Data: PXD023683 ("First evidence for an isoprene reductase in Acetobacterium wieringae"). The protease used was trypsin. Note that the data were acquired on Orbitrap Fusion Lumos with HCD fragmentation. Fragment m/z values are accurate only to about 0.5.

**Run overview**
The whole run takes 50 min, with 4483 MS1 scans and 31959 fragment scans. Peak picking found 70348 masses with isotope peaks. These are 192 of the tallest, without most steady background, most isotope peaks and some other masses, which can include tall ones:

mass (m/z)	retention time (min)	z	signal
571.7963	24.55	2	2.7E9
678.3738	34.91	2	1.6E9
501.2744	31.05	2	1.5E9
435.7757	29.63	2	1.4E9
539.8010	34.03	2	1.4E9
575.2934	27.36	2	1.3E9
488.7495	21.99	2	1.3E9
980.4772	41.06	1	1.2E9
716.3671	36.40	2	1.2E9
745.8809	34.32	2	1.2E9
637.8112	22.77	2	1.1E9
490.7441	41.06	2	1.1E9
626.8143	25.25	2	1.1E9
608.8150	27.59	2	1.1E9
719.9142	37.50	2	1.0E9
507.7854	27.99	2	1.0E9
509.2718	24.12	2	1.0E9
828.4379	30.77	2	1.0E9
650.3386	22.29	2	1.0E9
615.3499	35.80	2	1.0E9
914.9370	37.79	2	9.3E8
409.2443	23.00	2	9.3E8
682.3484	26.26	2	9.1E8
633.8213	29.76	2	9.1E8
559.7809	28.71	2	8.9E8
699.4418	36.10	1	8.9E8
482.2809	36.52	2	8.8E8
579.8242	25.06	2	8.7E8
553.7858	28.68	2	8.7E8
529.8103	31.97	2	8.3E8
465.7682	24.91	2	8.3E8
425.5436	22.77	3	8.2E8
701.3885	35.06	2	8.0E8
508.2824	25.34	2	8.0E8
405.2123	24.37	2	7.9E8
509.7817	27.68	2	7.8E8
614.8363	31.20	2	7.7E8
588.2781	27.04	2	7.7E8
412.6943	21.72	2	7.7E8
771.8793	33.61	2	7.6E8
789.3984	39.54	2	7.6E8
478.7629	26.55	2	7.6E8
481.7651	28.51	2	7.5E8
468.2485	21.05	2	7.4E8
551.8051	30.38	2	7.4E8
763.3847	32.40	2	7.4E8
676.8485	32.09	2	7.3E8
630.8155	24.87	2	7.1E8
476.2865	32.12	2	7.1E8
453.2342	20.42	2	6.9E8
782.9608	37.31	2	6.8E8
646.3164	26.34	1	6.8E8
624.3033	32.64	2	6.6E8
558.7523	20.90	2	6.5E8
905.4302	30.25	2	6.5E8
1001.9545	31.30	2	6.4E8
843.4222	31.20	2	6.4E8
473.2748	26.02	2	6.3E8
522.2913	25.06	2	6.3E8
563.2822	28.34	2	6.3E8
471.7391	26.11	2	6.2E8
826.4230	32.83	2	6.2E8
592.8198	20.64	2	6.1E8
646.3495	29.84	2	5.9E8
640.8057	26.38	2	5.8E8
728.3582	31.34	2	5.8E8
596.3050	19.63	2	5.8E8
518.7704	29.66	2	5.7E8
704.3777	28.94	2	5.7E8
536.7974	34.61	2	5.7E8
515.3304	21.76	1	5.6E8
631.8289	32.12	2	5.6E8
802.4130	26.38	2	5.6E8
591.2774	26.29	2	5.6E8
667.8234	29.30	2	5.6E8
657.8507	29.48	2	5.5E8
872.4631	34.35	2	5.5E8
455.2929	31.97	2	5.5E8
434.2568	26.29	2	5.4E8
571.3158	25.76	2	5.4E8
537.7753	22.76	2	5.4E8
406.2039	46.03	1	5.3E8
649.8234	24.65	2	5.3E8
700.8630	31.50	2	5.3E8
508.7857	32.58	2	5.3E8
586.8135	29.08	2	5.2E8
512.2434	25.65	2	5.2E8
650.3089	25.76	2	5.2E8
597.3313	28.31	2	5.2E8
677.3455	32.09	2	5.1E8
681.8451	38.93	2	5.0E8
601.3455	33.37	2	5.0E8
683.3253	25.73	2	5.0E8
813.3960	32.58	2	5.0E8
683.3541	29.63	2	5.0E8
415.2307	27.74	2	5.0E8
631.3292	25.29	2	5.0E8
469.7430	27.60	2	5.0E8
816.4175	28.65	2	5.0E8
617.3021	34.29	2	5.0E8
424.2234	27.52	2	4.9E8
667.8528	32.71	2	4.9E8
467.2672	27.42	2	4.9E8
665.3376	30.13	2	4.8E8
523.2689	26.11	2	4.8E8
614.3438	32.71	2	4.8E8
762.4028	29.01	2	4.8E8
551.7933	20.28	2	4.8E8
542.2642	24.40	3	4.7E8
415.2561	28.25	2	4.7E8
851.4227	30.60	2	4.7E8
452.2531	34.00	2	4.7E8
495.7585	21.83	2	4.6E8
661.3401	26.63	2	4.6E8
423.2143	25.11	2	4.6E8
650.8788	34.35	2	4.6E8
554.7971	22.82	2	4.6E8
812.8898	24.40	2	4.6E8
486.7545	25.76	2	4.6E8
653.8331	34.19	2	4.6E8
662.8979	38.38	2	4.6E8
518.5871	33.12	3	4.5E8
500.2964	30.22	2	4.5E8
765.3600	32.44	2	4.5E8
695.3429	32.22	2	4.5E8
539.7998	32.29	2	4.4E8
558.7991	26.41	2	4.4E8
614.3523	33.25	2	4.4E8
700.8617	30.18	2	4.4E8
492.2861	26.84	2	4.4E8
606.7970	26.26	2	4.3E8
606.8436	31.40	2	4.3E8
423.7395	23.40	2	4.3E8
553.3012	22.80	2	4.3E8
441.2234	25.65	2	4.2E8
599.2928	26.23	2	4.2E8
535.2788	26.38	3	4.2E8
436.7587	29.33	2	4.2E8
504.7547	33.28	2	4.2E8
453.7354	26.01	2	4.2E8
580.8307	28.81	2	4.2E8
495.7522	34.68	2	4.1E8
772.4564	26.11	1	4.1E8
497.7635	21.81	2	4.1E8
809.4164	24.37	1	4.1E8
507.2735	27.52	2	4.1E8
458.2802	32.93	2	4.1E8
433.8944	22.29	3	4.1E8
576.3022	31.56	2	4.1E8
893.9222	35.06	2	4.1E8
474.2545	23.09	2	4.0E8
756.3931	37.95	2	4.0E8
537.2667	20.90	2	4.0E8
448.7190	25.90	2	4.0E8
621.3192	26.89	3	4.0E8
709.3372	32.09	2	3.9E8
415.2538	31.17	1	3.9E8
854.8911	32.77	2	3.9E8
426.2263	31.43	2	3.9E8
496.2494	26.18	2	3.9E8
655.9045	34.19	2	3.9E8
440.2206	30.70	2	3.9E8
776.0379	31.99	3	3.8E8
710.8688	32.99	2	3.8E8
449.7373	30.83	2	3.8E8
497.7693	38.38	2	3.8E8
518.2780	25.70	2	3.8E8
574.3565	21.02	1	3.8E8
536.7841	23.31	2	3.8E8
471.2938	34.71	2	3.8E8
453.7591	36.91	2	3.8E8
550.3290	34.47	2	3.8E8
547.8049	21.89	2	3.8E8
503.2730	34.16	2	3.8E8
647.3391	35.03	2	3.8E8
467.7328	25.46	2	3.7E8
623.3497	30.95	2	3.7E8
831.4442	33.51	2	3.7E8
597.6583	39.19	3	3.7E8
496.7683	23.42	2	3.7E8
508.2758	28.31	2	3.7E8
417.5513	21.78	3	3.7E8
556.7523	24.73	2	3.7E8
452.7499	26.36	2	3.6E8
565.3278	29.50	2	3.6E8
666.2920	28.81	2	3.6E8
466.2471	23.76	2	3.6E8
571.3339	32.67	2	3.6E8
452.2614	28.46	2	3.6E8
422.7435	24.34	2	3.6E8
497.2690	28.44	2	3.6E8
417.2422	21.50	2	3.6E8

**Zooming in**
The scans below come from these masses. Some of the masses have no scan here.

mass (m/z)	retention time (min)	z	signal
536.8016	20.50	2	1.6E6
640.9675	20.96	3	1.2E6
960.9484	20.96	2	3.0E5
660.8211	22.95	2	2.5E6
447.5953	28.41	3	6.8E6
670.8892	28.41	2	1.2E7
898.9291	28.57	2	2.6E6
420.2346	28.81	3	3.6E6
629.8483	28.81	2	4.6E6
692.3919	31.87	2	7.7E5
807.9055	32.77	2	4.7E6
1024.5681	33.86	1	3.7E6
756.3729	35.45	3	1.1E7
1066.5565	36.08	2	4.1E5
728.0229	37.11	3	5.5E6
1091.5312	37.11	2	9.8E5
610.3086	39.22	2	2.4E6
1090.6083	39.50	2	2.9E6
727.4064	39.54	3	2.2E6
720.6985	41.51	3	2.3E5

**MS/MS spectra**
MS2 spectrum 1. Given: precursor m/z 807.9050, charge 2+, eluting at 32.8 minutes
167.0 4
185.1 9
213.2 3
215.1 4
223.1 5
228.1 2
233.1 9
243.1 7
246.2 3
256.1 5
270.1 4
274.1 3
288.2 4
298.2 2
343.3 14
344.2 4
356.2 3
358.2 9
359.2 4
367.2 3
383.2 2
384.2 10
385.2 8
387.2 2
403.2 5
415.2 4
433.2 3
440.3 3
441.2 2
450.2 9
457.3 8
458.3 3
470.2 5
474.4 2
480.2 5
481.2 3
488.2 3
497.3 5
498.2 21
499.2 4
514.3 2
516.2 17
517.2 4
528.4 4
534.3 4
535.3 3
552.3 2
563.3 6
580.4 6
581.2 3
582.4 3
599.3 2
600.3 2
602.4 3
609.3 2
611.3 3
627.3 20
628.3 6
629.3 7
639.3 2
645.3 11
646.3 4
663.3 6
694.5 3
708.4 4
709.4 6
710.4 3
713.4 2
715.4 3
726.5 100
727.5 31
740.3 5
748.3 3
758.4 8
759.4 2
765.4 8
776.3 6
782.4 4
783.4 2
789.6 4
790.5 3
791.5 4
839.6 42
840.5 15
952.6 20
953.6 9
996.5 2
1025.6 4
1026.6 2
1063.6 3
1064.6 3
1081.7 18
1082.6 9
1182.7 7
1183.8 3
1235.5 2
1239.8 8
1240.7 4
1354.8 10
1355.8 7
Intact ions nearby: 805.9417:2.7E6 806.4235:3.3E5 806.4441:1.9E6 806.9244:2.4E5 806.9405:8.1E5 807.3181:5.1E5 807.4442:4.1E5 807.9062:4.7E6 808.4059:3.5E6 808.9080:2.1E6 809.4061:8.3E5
Best hit: EMDGTEIIPTANPVK, probability 99%
Peak labels:
- a2, 233.1
- b2-H2O, 243.1
- y2, 246.2
- y3, 343.3
- b3-H2O, 358.2
- b4-H2O, 415.2
- b4, 433.2
- y4-NH3, 440.3
- y4, 457.3
- y4 M+1, 458.3
- b5-H2O, 516.2
- b5-H2O M+1, 517.2
- y5, 528.4
- b5, 534.3
- y6, 629.3
- b6-H2O, 645.3
- b6-H2O M+1, 646.3
- b6, 663.3
- y7-H2O, 708.4
- y7-NH3, 709.4
- y7-NH3 M+1, 710.4
- y7, 726.5
- y7 M+1, 727.5
- a7, 748.3
- b7-H2O, 758.4
- b7-H2O M+1, 759.4
- b7, 776.3
- y8, 839.6
- y8 M+1, 840.5
- y9, 952.6
- y9 M+1, 953.6
- y10-H2O, 1063.6
- y10-NH3, 1064.6
- y10, 1081.7
- y10 M+1, 1082.6
- y11, 1182.7
- y11 M+1, 1183.8
- y12, 1239.8
- y12 M+1, 1240.7
- y13, 1354.8
- y13 M+1, 1355.8

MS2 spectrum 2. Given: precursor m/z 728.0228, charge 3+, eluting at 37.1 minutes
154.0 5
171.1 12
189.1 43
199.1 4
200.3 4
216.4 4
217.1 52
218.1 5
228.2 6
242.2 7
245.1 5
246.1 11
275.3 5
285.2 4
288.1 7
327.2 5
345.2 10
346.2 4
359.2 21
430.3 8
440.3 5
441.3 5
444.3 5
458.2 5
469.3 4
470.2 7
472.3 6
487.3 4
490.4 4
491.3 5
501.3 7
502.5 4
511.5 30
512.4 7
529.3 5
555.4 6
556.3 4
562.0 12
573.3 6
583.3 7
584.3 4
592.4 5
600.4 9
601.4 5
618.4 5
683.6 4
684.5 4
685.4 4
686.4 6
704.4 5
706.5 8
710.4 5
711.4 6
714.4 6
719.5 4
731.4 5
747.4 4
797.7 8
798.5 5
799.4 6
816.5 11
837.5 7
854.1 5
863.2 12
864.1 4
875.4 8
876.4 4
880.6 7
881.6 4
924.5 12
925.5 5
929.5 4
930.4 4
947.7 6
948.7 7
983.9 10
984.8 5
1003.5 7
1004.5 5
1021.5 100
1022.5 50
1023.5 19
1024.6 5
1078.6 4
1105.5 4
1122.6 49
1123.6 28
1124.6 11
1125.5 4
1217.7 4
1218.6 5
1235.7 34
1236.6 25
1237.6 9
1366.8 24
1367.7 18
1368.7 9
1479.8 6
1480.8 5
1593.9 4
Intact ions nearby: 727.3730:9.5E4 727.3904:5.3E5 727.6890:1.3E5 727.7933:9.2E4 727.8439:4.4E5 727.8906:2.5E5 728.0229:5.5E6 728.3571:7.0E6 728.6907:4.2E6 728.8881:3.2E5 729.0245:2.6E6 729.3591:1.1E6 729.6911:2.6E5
Best hit: SEAGLMNLMLTPSMNTSEKK, probability 99%
Peak labels:
- a2, 189.1
- b2-H2O, 199.1
- b2, 217.1
- y4++, 246.1
- y2, 275.3
- b3, 288.1
- b4-H2O, 327.2
- b4, 345.2
- a5, 430.3
- b5-H2O, 440.3
- b5, 458.2
- y4, 491.3
- y9++, 511.5
- y10++, 562.0
- y5, 592.4
- y11++, 618.4
- b7-H2O, 685.4
- b7-NH3, 686.4
- y6, 706.5
- y14++, 797.7
- b8-NH3, 799.4
- b8, 816.5
- y7, 837.5
- y15++, 863.2
- y8, 924.5
- y8 M+1, 925.5
- b9-H2O, 929.5
- b9-NH3, 930.4
- y18++, 983.9
- y9-H2O, 1003.5
- y9, 1021.5
- y9 M+1, 1022.5
- y10-NH3, 1105.5
- y10, 1122.6
- y10 M+1, 1123.6
- y11-H2O, 1217.7
- y11-NH3, 1218.6
- y11, 1235.7
- y11 M+1, 1236.6
- y12, 1366.8
- y12 M+1, 1367.7
- y13, 1479.8
- y13 M+1, 1480.8
- y14, 1593.9

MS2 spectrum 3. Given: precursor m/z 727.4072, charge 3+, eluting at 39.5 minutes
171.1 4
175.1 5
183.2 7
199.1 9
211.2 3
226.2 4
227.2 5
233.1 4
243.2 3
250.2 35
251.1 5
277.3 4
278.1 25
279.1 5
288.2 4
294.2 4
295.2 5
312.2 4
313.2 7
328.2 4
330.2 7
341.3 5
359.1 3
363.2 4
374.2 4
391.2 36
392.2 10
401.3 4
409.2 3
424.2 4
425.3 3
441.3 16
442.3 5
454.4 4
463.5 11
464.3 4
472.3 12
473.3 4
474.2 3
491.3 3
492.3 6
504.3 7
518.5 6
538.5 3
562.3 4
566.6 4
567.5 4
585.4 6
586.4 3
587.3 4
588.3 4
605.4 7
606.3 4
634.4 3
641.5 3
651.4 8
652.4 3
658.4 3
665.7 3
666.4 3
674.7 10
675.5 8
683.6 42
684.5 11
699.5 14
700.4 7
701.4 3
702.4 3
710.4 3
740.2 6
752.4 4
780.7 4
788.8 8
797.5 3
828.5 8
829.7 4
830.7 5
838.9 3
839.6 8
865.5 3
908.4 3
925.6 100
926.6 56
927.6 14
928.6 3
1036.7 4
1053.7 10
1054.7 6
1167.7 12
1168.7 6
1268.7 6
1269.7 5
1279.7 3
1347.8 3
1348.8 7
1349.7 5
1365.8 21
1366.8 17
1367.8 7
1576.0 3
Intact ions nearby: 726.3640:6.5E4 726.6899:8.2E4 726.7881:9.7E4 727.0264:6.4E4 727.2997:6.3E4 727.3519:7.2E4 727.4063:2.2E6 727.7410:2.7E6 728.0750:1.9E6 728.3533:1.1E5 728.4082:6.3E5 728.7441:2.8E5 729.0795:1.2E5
Best hit: NYILTPLPTNQPENIALIR, probability 99%
Peak labels:
- y1, 175.1
- a2, 250.2
- b2, 278.1
- y2, 288.2
- b3-NH3, 374.2
- b3, 391.2
- b3 M+1, 392.2
- y3, 401.3
- y8++, 463.5
- y4, 472.3
- y4 M+1, 473.3
- b4, 504.3
- y5, 585.4
- y5 M+1, 586.4
- b5-H2O, 587.3
- b5, 605.4
- y12-H2O++ or y12-NH3++, 674.7
- y12++, 683.6
- y6, 699.5
- y6 M+1, 700.4
- b6, 702.4
- y14++, 788.8
- b7-H2O, 797.5
- y7, 828.5
- y7 M+1, 829.7
- y8, 925.6
- y8 M+1, 926.6
- y9, 1053.7
- y9 M+1, 1054.7
- y10, 1167.7
- y10 M+1, 1168.7
- y11, 1268.7
- y11 M+1, 1269.7
- y12-H2O, 1347.8
- y12-NH3, 1348.8
- y12-NH3 M+1, 1349.7
- y12, 1365.8
- y12 M+1, 1366.8
- y14, 1576.0

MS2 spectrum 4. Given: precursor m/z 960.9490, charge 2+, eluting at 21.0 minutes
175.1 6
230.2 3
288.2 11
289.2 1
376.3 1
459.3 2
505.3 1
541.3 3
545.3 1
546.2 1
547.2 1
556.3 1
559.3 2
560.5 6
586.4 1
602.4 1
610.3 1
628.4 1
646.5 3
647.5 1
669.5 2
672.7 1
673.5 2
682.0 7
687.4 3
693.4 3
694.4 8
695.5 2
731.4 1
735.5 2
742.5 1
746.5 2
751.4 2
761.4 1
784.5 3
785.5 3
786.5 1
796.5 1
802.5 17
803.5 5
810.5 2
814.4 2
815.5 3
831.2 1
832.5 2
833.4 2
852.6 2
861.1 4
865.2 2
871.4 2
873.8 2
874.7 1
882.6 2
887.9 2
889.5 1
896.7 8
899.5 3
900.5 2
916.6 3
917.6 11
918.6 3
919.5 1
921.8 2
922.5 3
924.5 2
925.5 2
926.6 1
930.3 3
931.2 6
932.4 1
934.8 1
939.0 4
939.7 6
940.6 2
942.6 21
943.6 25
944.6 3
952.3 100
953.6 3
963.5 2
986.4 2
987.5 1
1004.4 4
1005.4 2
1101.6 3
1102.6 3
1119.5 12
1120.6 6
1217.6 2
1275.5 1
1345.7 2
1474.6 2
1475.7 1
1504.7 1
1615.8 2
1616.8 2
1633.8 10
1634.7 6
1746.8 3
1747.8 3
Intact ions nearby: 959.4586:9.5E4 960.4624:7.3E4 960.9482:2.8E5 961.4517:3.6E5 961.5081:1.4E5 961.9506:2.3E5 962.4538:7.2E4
Best hit: EATKEQDSDDRTQEIR, probability 99%
Peak labels:
- y1, 175.1
- y2, 288.2
- b5-H2O, 541.3
- b5, 559.3
- y5, 646.5
- y5 M+1, 647.5
- y11++, 682.0
- b6, 687.4
- y6 or b7, 802.5
- y14++, 861.1
- y15++, 896.7
- y7-H2O, 899.5
- y7, 917.6
- y7 M+1, 918.6
- parent-H2O++, 952.3
- b9, 1004.4
- b9 M+1, 1005.4
- b10 or y9, 1119.5
- y11-NH3, 1345.7
- y12-NH3, 1474.6
- y12-NH3 M+1, 1475.7
- b14, 1633.8
- b14 M+1, 1634.7
- b15, 1746.8
- b15 M+1, 1747.8

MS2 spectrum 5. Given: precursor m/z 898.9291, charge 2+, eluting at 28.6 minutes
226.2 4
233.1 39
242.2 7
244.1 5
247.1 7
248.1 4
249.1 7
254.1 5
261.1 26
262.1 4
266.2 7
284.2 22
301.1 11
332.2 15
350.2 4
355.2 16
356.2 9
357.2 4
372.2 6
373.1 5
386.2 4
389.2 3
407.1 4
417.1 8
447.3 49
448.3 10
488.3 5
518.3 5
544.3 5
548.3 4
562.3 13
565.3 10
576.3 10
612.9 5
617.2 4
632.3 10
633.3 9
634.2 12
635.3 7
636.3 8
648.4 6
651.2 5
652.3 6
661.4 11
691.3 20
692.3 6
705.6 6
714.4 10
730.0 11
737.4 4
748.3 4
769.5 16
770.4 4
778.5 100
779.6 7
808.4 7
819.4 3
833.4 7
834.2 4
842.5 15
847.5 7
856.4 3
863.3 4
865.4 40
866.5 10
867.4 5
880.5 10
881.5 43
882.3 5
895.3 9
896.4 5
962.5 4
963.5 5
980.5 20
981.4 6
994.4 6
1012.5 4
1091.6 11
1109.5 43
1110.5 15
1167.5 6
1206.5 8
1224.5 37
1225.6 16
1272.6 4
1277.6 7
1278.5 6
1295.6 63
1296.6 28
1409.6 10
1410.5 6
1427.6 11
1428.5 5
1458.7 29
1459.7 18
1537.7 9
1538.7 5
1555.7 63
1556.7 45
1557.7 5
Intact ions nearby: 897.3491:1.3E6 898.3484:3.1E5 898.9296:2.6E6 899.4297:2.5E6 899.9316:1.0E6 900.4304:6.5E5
Best hit: LKPYADEDGFVDYHK, probability 99%
Peak labels:
- b2, 242.2
- y2-H2O, 266.2
- y2, 284.2
- y3, 447.3
- y3 M+1, 448.3
- y4-H2O, 544.3
- y4, 562.3
- y10++, 612.9
- y11++, 648.4
- y5, 661.4
- y12++, 730.0
- y13-H2O++, 769.5
- y13++, 778.5
- y6, 808.4
- y14++, 842.5
- y7, 865.4
- y7 M+1, 866.5
- y8-H2O, 962.5
- y8-NH3, 963.5
- y8, 980.5
- y8 M+1, 981.4
- y9-H2O, 1091.6
- y9, 1109.5
- y9 M+1, 1110.5
- y10-H2O, 1206.5
- y10, 1224.5
- y10 M+1, 1225.6
- y11-H2O, 1277.6
- y11, 1295.6
- y11 M+1, 1296.6
- y12, 1458.7
- y12 M+1, 1459.7
- y13-H2O, 1537.7
- y13, 1555.7
- y13 M+1, 1556.7

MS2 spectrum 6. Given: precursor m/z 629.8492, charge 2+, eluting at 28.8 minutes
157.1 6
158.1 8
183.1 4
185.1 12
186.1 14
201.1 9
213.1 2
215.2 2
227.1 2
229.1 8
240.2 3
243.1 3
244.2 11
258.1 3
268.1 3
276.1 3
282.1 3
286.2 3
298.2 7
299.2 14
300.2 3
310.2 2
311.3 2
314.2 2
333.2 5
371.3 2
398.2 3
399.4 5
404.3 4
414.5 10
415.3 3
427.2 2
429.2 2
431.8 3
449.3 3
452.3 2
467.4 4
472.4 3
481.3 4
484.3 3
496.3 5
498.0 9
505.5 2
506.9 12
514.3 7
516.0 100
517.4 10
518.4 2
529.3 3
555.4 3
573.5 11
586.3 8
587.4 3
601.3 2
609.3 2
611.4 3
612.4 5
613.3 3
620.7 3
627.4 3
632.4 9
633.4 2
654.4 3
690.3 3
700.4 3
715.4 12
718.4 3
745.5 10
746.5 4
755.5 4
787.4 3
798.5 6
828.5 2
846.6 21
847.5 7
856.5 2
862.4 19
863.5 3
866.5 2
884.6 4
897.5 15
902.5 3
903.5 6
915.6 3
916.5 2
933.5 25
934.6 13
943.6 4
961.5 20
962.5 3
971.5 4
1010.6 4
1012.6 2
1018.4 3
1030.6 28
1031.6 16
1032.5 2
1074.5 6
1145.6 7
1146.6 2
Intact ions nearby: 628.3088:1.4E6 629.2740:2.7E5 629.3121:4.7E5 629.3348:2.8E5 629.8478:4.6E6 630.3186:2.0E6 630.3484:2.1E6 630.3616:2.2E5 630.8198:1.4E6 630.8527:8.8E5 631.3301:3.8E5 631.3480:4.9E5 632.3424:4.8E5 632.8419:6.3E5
Best hit: IDPSTLDLKEK, probability 99%
Peak labels:
- a2, 201.1
- b2, 229.1
- y2-H2O, 258.1
- y2, 276.1
- a3, 298.2
- y3, 404.3
- b5-H2O, 496.3
- y9-H2O++, 506.9
- b5, 514.3
- y9++, 516.0
- y4, 517.4
- y4 M+1, 518.4
- y10++, 573.5
- b6-H2O, 609.3
- b6, 627.4
- y5, 632.4
- y5 M+1, 633.4
- y6, 745.5
- y6 M+1, 746.5
- y7-H2O, 828.5
- y7, 846.6
- y7 M+1, 847.5
- y8-H2O, 915.6
- y8, 933.5
- y8 M+1, 934.6
- y9-H2O, 1012.6
- y9, 1030.6
- y9 M+1, 1031.6
- y10, 1145.6
- y10 M+1, 1146.6

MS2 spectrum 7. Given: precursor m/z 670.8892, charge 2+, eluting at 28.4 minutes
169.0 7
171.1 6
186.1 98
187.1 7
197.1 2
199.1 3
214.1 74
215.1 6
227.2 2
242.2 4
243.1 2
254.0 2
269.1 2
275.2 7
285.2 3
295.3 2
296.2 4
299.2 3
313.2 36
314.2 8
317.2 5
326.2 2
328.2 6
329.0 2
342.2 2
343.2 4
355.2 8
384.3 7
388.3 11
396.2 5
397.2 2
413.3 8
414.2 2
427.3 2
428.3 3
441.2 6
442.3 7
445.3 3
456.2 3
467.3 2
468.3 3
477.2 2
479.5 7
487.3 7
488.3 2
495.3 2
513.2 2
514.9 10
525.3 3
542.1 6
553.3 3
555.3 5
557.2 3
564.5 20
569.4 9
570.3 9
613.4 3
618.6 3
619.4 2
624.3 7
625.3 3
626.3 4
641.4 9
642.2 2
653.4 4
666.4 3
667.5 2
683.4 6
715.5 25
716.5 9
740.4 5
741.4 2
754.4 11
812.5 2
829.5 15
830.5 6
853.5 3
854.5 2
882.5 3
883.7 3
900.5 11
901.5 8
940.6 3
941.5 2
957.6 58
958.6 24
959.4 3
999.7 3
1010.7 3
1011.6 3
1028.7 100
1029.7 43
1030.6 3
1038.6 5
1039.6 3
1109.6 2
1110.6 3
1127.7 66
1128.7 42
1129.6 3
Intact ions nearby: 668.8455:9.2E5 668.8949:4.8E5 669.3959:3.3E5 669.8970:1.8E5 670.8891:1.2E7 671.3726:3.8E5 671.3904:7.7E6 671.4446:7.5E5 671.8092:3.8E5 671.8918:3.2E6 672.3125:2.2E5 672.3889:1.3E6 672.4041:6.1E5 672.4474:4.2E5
Best hit: NVVAGANPMVLKK, probability 99%
Peak labels:
- a2, 186.1
- b2-NH3, 197.1
- b2, 214.1
- y2, 275.2
- a3, 285.2
- b3-H2O, 295.3
- b3-NH3, 296.2
- b3, 313.2
- b4, 384.3
- y3, 388.3
- a5, 413.3
- b5, 441.2
- y4, 487.3
- y4 M+1, 488.3
- b6-NH3, 495.3
- y10++, 514.9
- y11++, 564.5
- b7, 626.3
- y6, 715.5
- y6 M+1, 716.5
- y7-NH3, 812.5
- y7, 829.5
- y7 M+1, 830.5
- b9, 854.5
- y8, 900.5
- y8 M+1, 901.5
- y9-NH3, 940.6
- y9-NH3 M+1, 941.5
- y9, 957.6
- y9 M+1, 958.6
- y10, 1028.7
- y10 M+1, 1029.7
- a11, 1038.6
- y11, 1127.7
- y11 M+1, 1128.7

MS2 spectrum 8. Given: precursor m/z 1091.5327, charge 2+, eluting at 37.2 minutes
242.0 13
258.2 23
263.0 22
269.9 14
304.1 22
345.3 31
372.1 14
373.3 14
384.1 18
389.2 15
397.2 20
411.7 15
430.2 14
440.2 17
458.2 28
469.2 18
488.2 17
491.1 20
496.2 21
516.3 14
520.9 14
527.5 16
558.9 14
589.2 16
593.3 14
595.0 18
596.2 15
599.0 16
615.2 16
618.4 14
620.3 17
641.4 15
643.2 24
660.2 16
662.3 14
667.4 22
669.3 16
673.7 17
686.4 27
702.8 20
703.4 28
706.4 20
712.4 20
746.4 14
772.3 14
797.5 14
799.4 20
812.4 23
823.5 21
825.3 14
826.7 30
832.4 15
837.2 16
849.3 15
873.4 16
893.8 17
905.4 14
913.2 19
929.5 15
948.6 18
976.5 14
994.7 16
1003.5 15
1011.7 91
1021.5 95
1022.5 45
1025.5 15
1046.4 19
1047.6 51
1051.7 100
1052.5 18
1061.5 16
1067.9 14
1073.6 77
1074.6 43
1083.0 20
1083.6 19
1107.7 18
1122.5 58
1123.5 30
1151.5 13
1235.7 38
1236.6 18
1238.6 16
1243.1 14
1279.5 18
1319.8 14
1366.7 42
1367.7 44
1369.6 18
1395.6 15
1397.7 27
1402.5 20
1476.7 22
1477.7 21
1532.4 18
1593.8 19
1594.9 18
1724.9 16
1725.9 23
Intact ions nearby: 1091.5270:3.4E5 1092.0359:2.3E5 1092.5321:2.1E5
The same neutral mass as scan 2, in a different charge state and at about the same time. Shared peaks include that scan's y6, y9, y10, y11, y11++, y12, y14 and y14++.
Best hit: SEAGLMNLMLTPSMNTSEKK, probability 99%
Peak labels:
- y2-NH3, 258.2
- b4, 345.3
- a5, 430.2
- b5-H2O, 440.2
- b5, 458.2
- b6, 589.2
- y11++, 618.4
- b7-NH3, 686.4
- b7, 703.4
- y6, 706.4
- y14++, 797.5
- b8-NH3, 799.4
- b9-H2O, 929.5
- y9-H2O, 1003.5
- y9, 1021.5
- y9 M+1, 1022.5
- y10, 1122.5
- y10 M+1, 1123.5
- y11, 1235.7
- y11 M+1, 1236.6
- y12, 1366.7
- y12 M+1, 1367.7
- b14, 1476.7
- b14 M+1, 1477.7
- y14, 1593.8
- y14 M+1, 1594.9
- y15, 1724.9

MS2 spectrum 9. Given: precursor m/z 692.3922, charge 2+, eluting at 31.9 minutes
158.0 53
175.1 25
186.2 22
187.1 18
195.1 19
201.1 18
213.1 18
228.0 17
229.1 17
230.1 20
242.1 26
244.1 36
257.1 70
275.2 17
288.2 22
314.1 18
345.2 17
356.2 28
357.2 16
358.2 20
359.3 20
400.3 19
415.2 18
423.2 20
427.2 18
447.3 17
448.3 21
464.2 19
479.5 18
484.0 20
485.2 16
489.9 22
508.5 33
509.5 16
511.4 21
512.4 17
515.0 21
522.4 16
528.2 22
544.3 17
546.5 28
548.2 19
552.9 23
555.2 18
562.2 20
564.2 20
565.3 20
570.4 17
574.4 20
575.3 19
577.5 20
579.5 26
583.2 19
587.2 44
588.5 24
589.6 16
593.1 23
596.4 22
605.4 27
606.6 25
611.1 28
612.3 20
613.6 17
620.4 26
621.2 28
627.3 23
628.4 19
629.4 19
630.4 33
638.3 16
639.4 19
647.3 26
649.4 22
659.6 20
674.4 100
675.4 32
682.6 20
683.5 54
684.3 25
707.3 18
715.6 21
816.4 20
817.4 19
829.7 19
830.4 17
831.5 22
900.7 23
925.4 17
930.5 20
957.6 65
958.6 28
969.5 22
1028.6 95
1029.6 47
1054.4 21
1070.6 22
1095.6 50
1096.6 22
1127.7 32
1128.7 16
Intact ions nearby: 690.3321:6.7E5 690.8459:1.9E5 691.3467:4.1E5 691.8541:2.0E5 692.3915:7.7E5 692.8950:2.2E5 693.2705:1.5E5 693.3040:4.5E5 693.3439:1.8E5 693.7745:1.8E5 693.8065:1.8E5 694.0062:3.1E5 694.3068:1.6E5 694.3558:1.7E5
Compared with scan 7, the neutral mass is about 43.01 Da heavier. Shared peaks include scan 7's y2, y8, y9, y10, y10++ and y11. Moved by the same mass: that scan's b2 to 257.1, b3 to 356.2, b4 to 427.2.
Best hit: [+43.0058]-NVVAGANPMVLKK, probability 90%
Peak labels:
- b1, 158.0
- b2, 257.1
- y2, 275.2
- b3, 356.2
- b4, 427.2
- y10++, 515.0
- b6, 555.2
- parent-H2O++, 683.5
- y8, 900.7
- y9, 957.6
- y9 M+1, 958.6
- y10, 1028.6
- y10 M+1, 1029.6
- y11, 1127.7
- y11 M+1, 1128.7

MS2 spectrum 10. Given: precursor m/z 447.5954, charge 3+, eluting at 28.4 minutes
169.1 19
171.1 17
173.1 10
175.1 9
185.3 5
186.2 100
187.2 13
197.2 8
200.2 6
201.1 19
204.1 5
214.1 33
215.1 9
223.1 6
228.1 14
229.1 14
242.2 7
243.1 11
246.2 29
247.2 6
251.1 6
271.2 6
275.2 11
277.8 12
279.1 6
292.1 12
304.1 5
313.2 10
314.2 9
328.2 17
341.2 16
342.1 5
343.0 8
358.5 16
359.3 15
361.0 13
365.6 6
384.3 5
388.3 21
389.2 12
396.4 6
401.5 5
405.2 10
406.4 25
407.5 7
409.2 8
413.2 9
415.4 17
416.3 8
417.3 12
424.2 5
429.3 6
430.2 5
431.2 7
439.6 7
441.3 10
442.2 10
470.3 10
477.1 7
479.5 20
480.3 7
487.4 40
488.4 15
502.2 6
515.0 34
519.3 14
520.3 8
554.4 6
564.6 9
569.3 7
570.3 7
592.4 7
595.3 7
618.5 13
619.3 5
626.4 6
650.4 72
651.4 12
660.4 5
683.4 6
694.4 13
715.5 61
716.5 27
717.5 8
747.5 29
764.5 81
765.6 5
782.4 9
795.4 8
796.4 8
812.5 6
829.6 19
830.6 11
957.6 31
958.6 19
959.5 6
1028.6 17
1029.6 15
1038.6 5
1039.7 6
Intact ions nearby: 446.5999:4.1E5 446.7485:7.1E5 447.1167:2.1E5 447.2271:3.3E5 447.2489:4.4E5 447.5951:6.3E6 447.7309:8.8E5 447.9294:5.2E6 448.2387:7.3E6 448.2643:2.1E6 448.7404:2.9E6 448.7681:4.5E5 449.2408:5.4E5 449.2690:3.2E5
Same neutral mass as scan 7, at another charge and at about the same time. The peaks in common include that scan's y3, y4, y6, y7, y9, y10, y10++ and y11++.
Best hit: NVVAGANPMVLKK, probability 99%
Peak labels:
- a2, 186.2
- b2-NH3, 197.2
- b2, 214.1
- y2, 275.2
- b3, 313.2
- y6++, 358.5
- b4, 384.3
- y3, 388.3
- a5, 413.2
- y7++, 415.4
- b5-NH3, 424.2
- b5, 441.3
- y9++, 479.5
- y4, 487.4
- y4 M+1, 488.4
- y10++, 515.0
- y11++, 564.6
- y5, 618.5
- y5 M+1, 619.3
- b7, 626.4
- y6, 715.5
- y6 M+1, 716.5
- y7-NH3, 812.5
- y7, 829.6
- y7 M+1, 830.6
- y9, 957.6
- y9 M+1, 958.6
- y10, 1028.6

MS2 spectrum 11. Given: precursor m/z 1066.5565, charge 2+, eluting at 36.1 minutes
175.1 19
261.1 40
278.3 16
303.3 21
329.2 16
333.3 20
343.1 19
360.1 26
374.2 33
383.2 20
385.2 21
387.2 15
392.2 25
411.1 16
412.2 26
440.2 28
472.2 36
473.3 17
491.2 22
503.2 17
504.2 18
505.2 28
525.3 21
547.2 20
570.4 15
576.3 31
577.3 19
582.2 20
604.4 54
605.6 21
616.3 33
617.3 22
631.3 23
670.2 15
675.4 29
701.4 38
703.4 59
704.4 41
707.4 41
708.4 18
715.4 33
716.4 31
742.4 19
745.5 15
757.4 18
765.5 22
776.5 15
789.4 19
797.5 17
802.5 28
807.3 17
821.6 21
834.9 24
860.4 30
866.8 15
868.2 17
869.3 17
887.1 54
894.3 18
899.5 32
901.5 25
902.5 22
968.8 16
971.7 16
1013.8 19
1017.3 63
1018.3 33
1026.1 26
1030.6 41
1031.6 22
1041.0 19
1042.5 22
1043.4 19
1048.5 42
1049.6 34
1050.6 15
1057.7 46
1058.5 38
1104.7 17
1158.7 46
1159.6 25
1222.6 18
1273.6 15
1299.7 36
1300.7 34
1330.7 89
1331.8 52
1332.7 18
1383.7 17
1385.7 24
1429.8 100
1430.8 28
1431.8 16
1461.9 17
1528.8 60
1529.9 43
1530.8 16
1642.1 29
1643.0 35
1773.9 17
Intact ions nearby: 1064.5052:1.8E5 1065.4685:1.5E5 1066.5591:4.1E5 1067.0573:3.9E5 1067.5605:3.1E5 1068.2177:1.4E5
Best hit: VPYMLVVGDKEAEGGDLALR, probability 99%
Peak labels:
- y1, 175.1
- b3, 360.1
- y4, 472.2
- b4, 491.2
- y5-NH3, 570.4
- a5, 576.3
- b5, 604.4
- b5 M+1, 605.6
- a6, 675.4
- y7, 701.4
- b6, 703.4
- y14++, 715.4
- b7, 802.5
- y16++, 821.6
- y17++, 887.1
- y9, 901.5
- y18++, 968.8
- y19++, 1017.3
- y10, 1030.6
- y10 M+1, 1031.6
- parent-H2O++, 1057.7
- y11, 1158.7
- y11 M+1, 1159.6
- y12, 1273.6
- y13, 1330.7
- y13 M+1, 1331.8
- y14, 1429.8
- y14 M+1, 1430.8
- y15, 1528.8
- y15 M+1, 1529.9
- y16, 1642.1
- y16 M+1, 1643.0
- b17, 1773.9

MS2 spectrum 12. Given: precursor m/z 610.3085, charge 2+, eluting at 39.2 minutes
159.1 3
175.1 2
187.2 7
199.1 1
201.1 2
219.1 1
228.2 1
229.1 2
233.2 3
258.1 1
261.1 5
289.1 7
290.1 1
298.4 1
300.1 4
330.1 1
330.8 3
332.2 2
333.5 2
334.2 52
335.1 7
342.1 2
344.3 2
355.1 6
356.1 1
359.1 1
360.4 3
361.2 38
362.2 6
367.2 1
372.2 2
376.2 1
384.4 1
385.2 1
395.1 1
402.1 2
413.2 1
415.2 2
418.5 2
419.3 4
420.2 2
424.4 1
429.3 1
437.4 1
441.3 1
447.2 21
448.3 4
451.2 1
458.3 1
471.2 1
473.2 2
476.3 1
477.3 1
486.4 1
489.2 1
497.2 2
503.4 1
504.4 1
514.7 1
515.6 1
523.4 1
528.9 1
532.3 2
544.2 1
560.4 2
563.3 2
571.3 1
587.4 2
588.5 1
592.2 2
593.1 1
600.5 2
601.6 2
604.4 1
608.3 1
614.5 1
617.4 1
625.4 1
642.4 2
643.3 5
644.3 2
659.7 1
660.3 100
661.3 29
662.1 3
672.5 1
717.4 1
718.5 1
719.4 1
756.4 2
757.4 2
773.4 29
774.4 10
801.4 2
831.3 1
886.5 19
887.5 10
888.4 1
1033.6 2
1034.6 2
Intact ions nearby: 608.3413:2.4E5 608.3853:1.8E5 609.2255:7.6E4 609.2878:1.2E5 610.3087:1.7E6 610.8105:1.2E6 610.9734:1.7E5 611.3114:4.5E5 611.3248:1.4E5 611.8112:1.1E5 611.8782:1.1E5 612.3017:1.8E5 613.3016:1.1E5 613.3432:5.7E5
Best hit: DAFLIPSDWR, probability 99%
Peak labels:
- y1, 175.1
- b2, 187.2
- y5++, 330.8
- b3, 334.2
- y2-NH3, 344.3
- y2, 361.2
- y2 M+1, 362.2
- a4, 419.3
- b4, 447.2
- b4 M+1, 448.3
- y5-H2O, 642.4
- y5-NH3, 643.3
- y5-NH3 M+1, 644.3
- y5, 660.3
- y5 M+1, 661.3
- y6, 773.4
- y6 M+1, 774.4
- y7, 886.5
- y7 M+1, 887.5
- y8, 1033.6

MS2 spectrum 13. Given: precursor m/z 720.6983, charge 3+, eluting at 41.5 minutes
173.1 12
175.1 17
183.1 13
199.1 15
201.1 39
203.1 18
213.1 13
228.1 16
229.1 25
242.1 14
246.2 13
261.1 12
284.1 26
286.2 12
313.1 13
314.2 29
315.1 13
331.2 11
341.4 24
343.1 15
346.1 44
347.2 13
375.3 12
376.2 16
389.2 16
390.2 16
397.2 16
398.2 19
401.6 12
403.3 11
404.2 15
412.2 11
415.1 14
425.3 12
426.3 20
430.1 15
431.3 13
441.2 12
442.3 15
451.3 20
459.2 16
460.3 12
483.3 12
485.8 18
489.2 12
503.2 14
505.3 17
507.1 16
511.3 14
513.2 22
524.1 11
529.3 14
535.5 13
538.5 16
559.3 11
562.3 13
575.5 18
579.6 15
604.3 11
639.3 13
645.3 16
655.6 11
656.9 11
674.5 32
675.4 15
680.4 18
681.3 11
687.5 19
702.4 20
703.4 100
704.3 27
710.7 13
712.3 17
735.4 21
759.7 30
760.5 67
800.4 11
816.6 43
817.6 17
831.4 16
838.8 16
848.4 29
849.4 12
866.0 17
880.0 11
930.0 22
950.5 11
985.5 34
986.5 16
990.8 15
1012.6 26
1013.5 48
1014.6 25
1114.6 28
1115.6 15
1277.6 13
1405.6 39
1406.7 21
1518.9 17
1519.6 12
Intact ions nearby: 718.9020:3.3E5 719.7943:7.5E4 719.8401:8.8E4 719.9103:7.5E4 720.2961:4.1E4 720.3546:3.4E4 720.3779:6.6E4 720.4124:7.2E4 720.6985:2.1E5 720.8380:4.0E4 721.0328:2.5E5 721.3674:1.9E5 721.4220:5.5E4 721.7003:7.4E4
Best hit: DSVGAVILGAYEHISEGDTVK, probability 99%
Peak labels:
- a2, 175.1
- b2, 203.1
- y2-H2O, 228.1
- y2-NH3, 229.1
- y2, 246.2
- b3-H2O, 284.1
- y3, 347.2
- b5-H2O, 412.2
- b5, 430.1
- b10++, 442.3
- b6-H2O, 511.3
- b6, 529.3
- y11++, 639.3
- b13++, 656.9
- y12++, 674.5
- y13++, 703.4
- y7, 735.4
- y14++, 759.7
- y15++, 816.6
- y8-NH3, 831.4
- y8, 848.4
- y8 M+1, 849.4
- y16++, 866.0
- y18++, 930.0
- y9, 985.5
- y9 M+1, 986.5
- y10, 1114.6
- y10 M+1, 1115.6
- y11, 1277.6
- y13, 1405.6
- y13 M+1, 1406.7
- y14, 1518.9

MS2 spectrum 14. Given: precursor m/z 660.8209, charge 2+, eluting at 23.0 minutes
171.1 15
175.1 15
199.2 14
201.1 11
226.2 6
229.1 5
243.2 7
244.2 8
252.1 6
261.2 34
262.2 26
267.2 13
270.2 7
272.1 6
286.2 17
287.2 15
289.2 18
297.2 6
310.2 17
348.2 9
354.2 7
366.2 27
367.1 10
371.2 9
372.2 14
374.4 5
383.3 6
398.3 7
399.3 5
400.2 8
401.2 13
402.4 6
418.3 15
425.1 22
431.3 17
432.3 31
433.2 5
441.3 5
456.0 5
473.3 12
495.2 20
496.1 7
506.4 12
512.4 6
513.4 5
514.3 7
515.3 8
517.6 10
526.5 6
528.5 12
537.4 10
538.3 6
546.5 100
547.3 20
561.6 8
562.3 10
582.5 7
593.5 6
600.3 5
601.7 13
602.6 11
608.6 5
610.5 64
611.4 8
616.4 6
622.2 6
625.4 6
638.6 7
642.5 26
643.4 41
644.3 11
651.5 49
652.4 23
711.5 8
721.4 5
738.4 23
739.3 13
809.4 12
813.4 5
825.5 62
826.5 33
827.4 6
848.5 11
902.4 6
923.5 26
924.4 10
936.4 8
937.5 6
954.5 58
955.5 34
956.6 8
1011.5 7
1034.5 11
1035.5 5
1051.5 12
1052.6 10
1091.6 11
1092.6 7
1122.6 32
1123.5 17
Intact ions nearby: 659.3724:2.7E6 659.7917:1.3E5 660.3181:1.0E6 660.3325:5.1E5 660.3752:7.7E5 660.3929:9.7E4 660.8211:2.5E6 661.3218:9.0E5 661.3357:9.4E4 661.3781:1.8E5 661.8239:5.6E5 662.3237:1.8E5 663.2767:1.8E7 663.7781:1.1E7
Best hit: TPAQNAQHYYK, probability 99%
Peak labels:
- a2, 171.1
- b2, 199.2
- b3-H2O, 252.1
- b3, 270.2
- y2, 310.2
- b4, 398.3
- y3, 473.3
- b5-NH3, 495.2
- b5-NH3 M+1, 496.1
- b9++, 506.4
- b5, 512.4
- y8++, 526.5
- y4 or y10++, 610.5
- parent-H2O++, 651.5
- b7, 711.5
- y5-NH3, 721.4
- y5, 738.4
- y5 M+1, 739.3
- y6, 809.4
- b8, 848.5
- y7, 923.5
- y7 M+1, 924.4
- b9, 1011.5
- y8-NH3, 1034.5
- y8-NH3 M+1, 1035.5
- y8, 1051.5
- y9, 1122.6
- y9 M+1, 1123.5

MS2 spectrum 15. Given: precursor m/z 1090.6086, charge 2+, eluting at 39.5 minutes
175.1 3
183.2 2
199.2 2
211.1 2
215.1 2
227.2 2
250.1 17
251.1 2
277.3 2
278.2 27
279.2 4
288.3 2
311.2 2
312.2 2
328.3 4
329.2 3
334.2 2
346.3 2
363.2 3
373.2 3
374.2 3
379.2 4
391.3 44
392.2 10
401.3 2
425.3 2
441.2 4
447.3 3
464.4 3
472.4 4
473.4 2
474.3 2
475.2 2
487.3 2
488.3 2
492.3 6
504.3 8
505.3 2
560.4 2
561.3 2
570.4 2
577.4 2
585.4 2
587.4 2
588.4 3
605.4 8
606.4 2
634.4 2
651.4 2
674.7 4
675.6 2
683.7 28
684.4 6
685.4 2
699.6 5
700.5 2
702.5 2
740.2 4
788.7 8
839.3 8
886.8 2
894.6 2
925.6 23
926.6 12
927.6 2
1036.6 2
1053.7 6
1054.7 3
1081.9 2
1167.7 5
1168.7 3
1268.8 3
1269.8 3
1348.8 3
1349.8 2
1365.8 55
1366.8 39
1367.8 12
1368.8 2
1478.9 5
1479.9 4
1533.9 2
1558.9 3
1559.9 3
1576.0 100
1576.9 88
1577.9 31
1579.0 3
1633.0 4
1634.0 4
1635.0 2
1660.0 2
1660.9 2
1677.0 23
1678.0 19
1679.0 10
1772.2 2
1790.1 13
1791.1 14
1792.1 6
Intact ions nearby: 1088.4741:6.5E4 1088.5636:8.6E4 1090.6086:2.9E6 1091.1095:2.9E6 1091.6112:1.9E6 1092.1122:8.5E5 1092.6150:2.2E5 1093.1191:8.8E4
The same neutral mass as scan 3, at another charge and at about the same time. Shared peaks include scan 3's y8, y9, y10, y11, y12, y12++, y14 and y14++.
Best hit: NYILTPLPTNQPENIALIR, probability 99%
Peak labels:
- y1, 175.1
- a2, 250.1
- b2, 278.2
- y2, 288.3
- a3, 363.2
- b3-H2O, 373.2
- b3-NH3, 374.2
- b3, 391.3
- b3 M+1, 392.2
- y3, 401.3
- y4, 472.4
- b4-NH3, 487.3
- b4, 504.3
- b4 M+1, 505.3
- a5, 577.4
- b5-H2O, 587.4
- b5-NH3, 588.4
- b5, 605.4
- b5 M+1, 606.4
- y12++, 683.7
- y6, 699.6
- y6 M+1, 700.5
- b6, 702.5
- y13++, 740.2
- y14++, 788.7
- y15++, 839.3
- b8-H2O, 894.6
- y8, 925.6
- y8 M+1, 926.6
- y9, 1053.7
- y9 M+1, 1054.7
- y10, 1167.7
- y10 M+1, 1168.7
- y11, 1268.8
- y11 M+1, 1269.8
- y12-NH3, 1348.8
- y12-NH3 M+1, 1349.8
- y12, 1365.8
- y12 M+1, 1366.8
- y13, 1478.9
- y13 M+1, 1479.9
- y14-NH3, 1558.9
- y14-NH3 M+1, 1559.9
- y14, 1576.0
- y14 M+1, 1576.9
- y15, 1677.0
- y15 M+1, 1678.0
- y16, 1790.1
- y16 M+1, 1791.1

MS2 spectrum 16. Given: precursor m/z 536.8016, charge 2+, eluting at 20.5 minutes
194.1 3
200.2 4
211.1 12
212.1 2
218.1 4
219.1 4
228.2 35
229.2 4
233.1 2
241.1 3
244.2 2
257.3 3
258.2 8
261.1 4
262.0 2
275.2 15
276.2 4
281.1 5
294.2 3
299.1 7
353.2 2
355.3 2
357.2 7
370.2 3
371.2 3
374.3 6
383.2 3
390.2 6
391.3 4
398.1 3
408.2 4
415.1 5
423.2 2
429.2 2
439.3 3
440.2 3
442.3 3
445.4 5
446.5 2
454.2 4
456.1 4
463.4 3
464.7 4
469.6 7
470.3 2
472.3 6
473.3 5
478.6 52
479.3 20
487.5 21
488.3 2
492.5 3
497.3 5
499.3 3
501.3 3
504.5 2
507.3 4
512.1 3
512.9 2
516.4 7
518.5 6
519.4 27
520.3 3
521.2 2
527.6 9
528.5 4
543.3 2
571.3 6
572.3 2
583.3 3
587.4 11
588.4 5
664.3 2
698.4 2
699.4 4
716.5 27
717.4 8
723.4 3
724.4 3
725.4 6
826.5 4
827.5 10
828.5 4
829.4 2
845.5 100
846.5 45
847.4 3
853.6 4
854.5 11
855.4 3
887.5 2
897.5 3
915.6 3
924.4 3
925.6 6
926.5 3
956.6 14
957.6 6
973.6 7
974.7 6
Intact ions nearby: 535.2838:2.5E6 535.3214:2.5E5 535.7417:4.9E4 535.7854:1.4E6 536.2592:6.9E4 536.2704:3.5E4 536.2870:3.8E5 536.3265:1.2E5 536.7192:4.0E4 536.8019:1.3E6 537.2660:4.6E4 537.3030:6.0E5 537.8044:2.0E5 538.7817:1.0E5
Best hit: VQEEAAAVKK, probability 99%
Peak labels:
- a2, 200.2
- b2-NH3, 211.1
- b2, 228.2
- y2-NH3, 258.2
- y2, 275.2
- b3, 357.2
- y3, 374.3
- y4, 445.4
- y9-H2O++, 478.6
- y9++, 487.5
- y5, 516.4
- parent-H2O++, 527.6
- y6, 587.4
- y6 M+1, 588.4
- b7, 699.4
- y7, 716.5
- y7 M+1, 717.4
- y8-H2O, 827.5
- y8, 845.5
- y8 M+1, 846.5
- y9-NH3, 956.6
- y9-NH3 M+1, 957.6
- y9, 973.6
- y9 M+1, 974.7

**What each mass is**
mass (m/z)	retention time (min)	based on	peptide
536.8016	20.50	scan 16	VQEEAAAVKK
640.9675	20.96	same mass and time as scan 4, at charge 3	EATKEQDSDDRTQEIR
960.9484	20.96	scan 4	EATKEQDSDDRTQEIR
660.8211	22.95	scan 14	TPAQNAQHYYK
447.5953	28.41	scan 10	NVVAGANPMVLKK
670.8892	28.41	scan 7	NVVAGANPMVLKK
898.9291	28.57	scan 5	LKPYADEDGFVDYHK
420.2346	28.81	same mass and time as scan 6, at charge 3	IDPSTLDLKEK
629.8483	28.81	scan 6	IDPSTLDLKEK
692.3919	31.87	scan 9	[+43.0058]-NVVAGANPMVLKK
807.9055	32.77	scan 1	EMDGTEIIPTANPVK
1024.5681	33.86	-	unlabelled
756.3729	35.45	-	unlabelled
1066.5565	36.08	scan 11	VPYMLVVGDKEAEGGDLALR
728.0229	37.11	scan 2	SEAGLMNLMLTPSMNTSEKK
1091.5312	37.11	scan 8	SEAGLMNLMLTPSMNTSEKK
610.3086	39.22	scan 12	DAFLIPSDWR
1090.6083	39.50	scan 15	NYILTPLPTNQPENIALIR
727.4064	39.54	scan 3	NYILTPLPTNQPENIALIR
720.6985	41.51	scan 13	DSVGAVILGAYEHISEGDTVK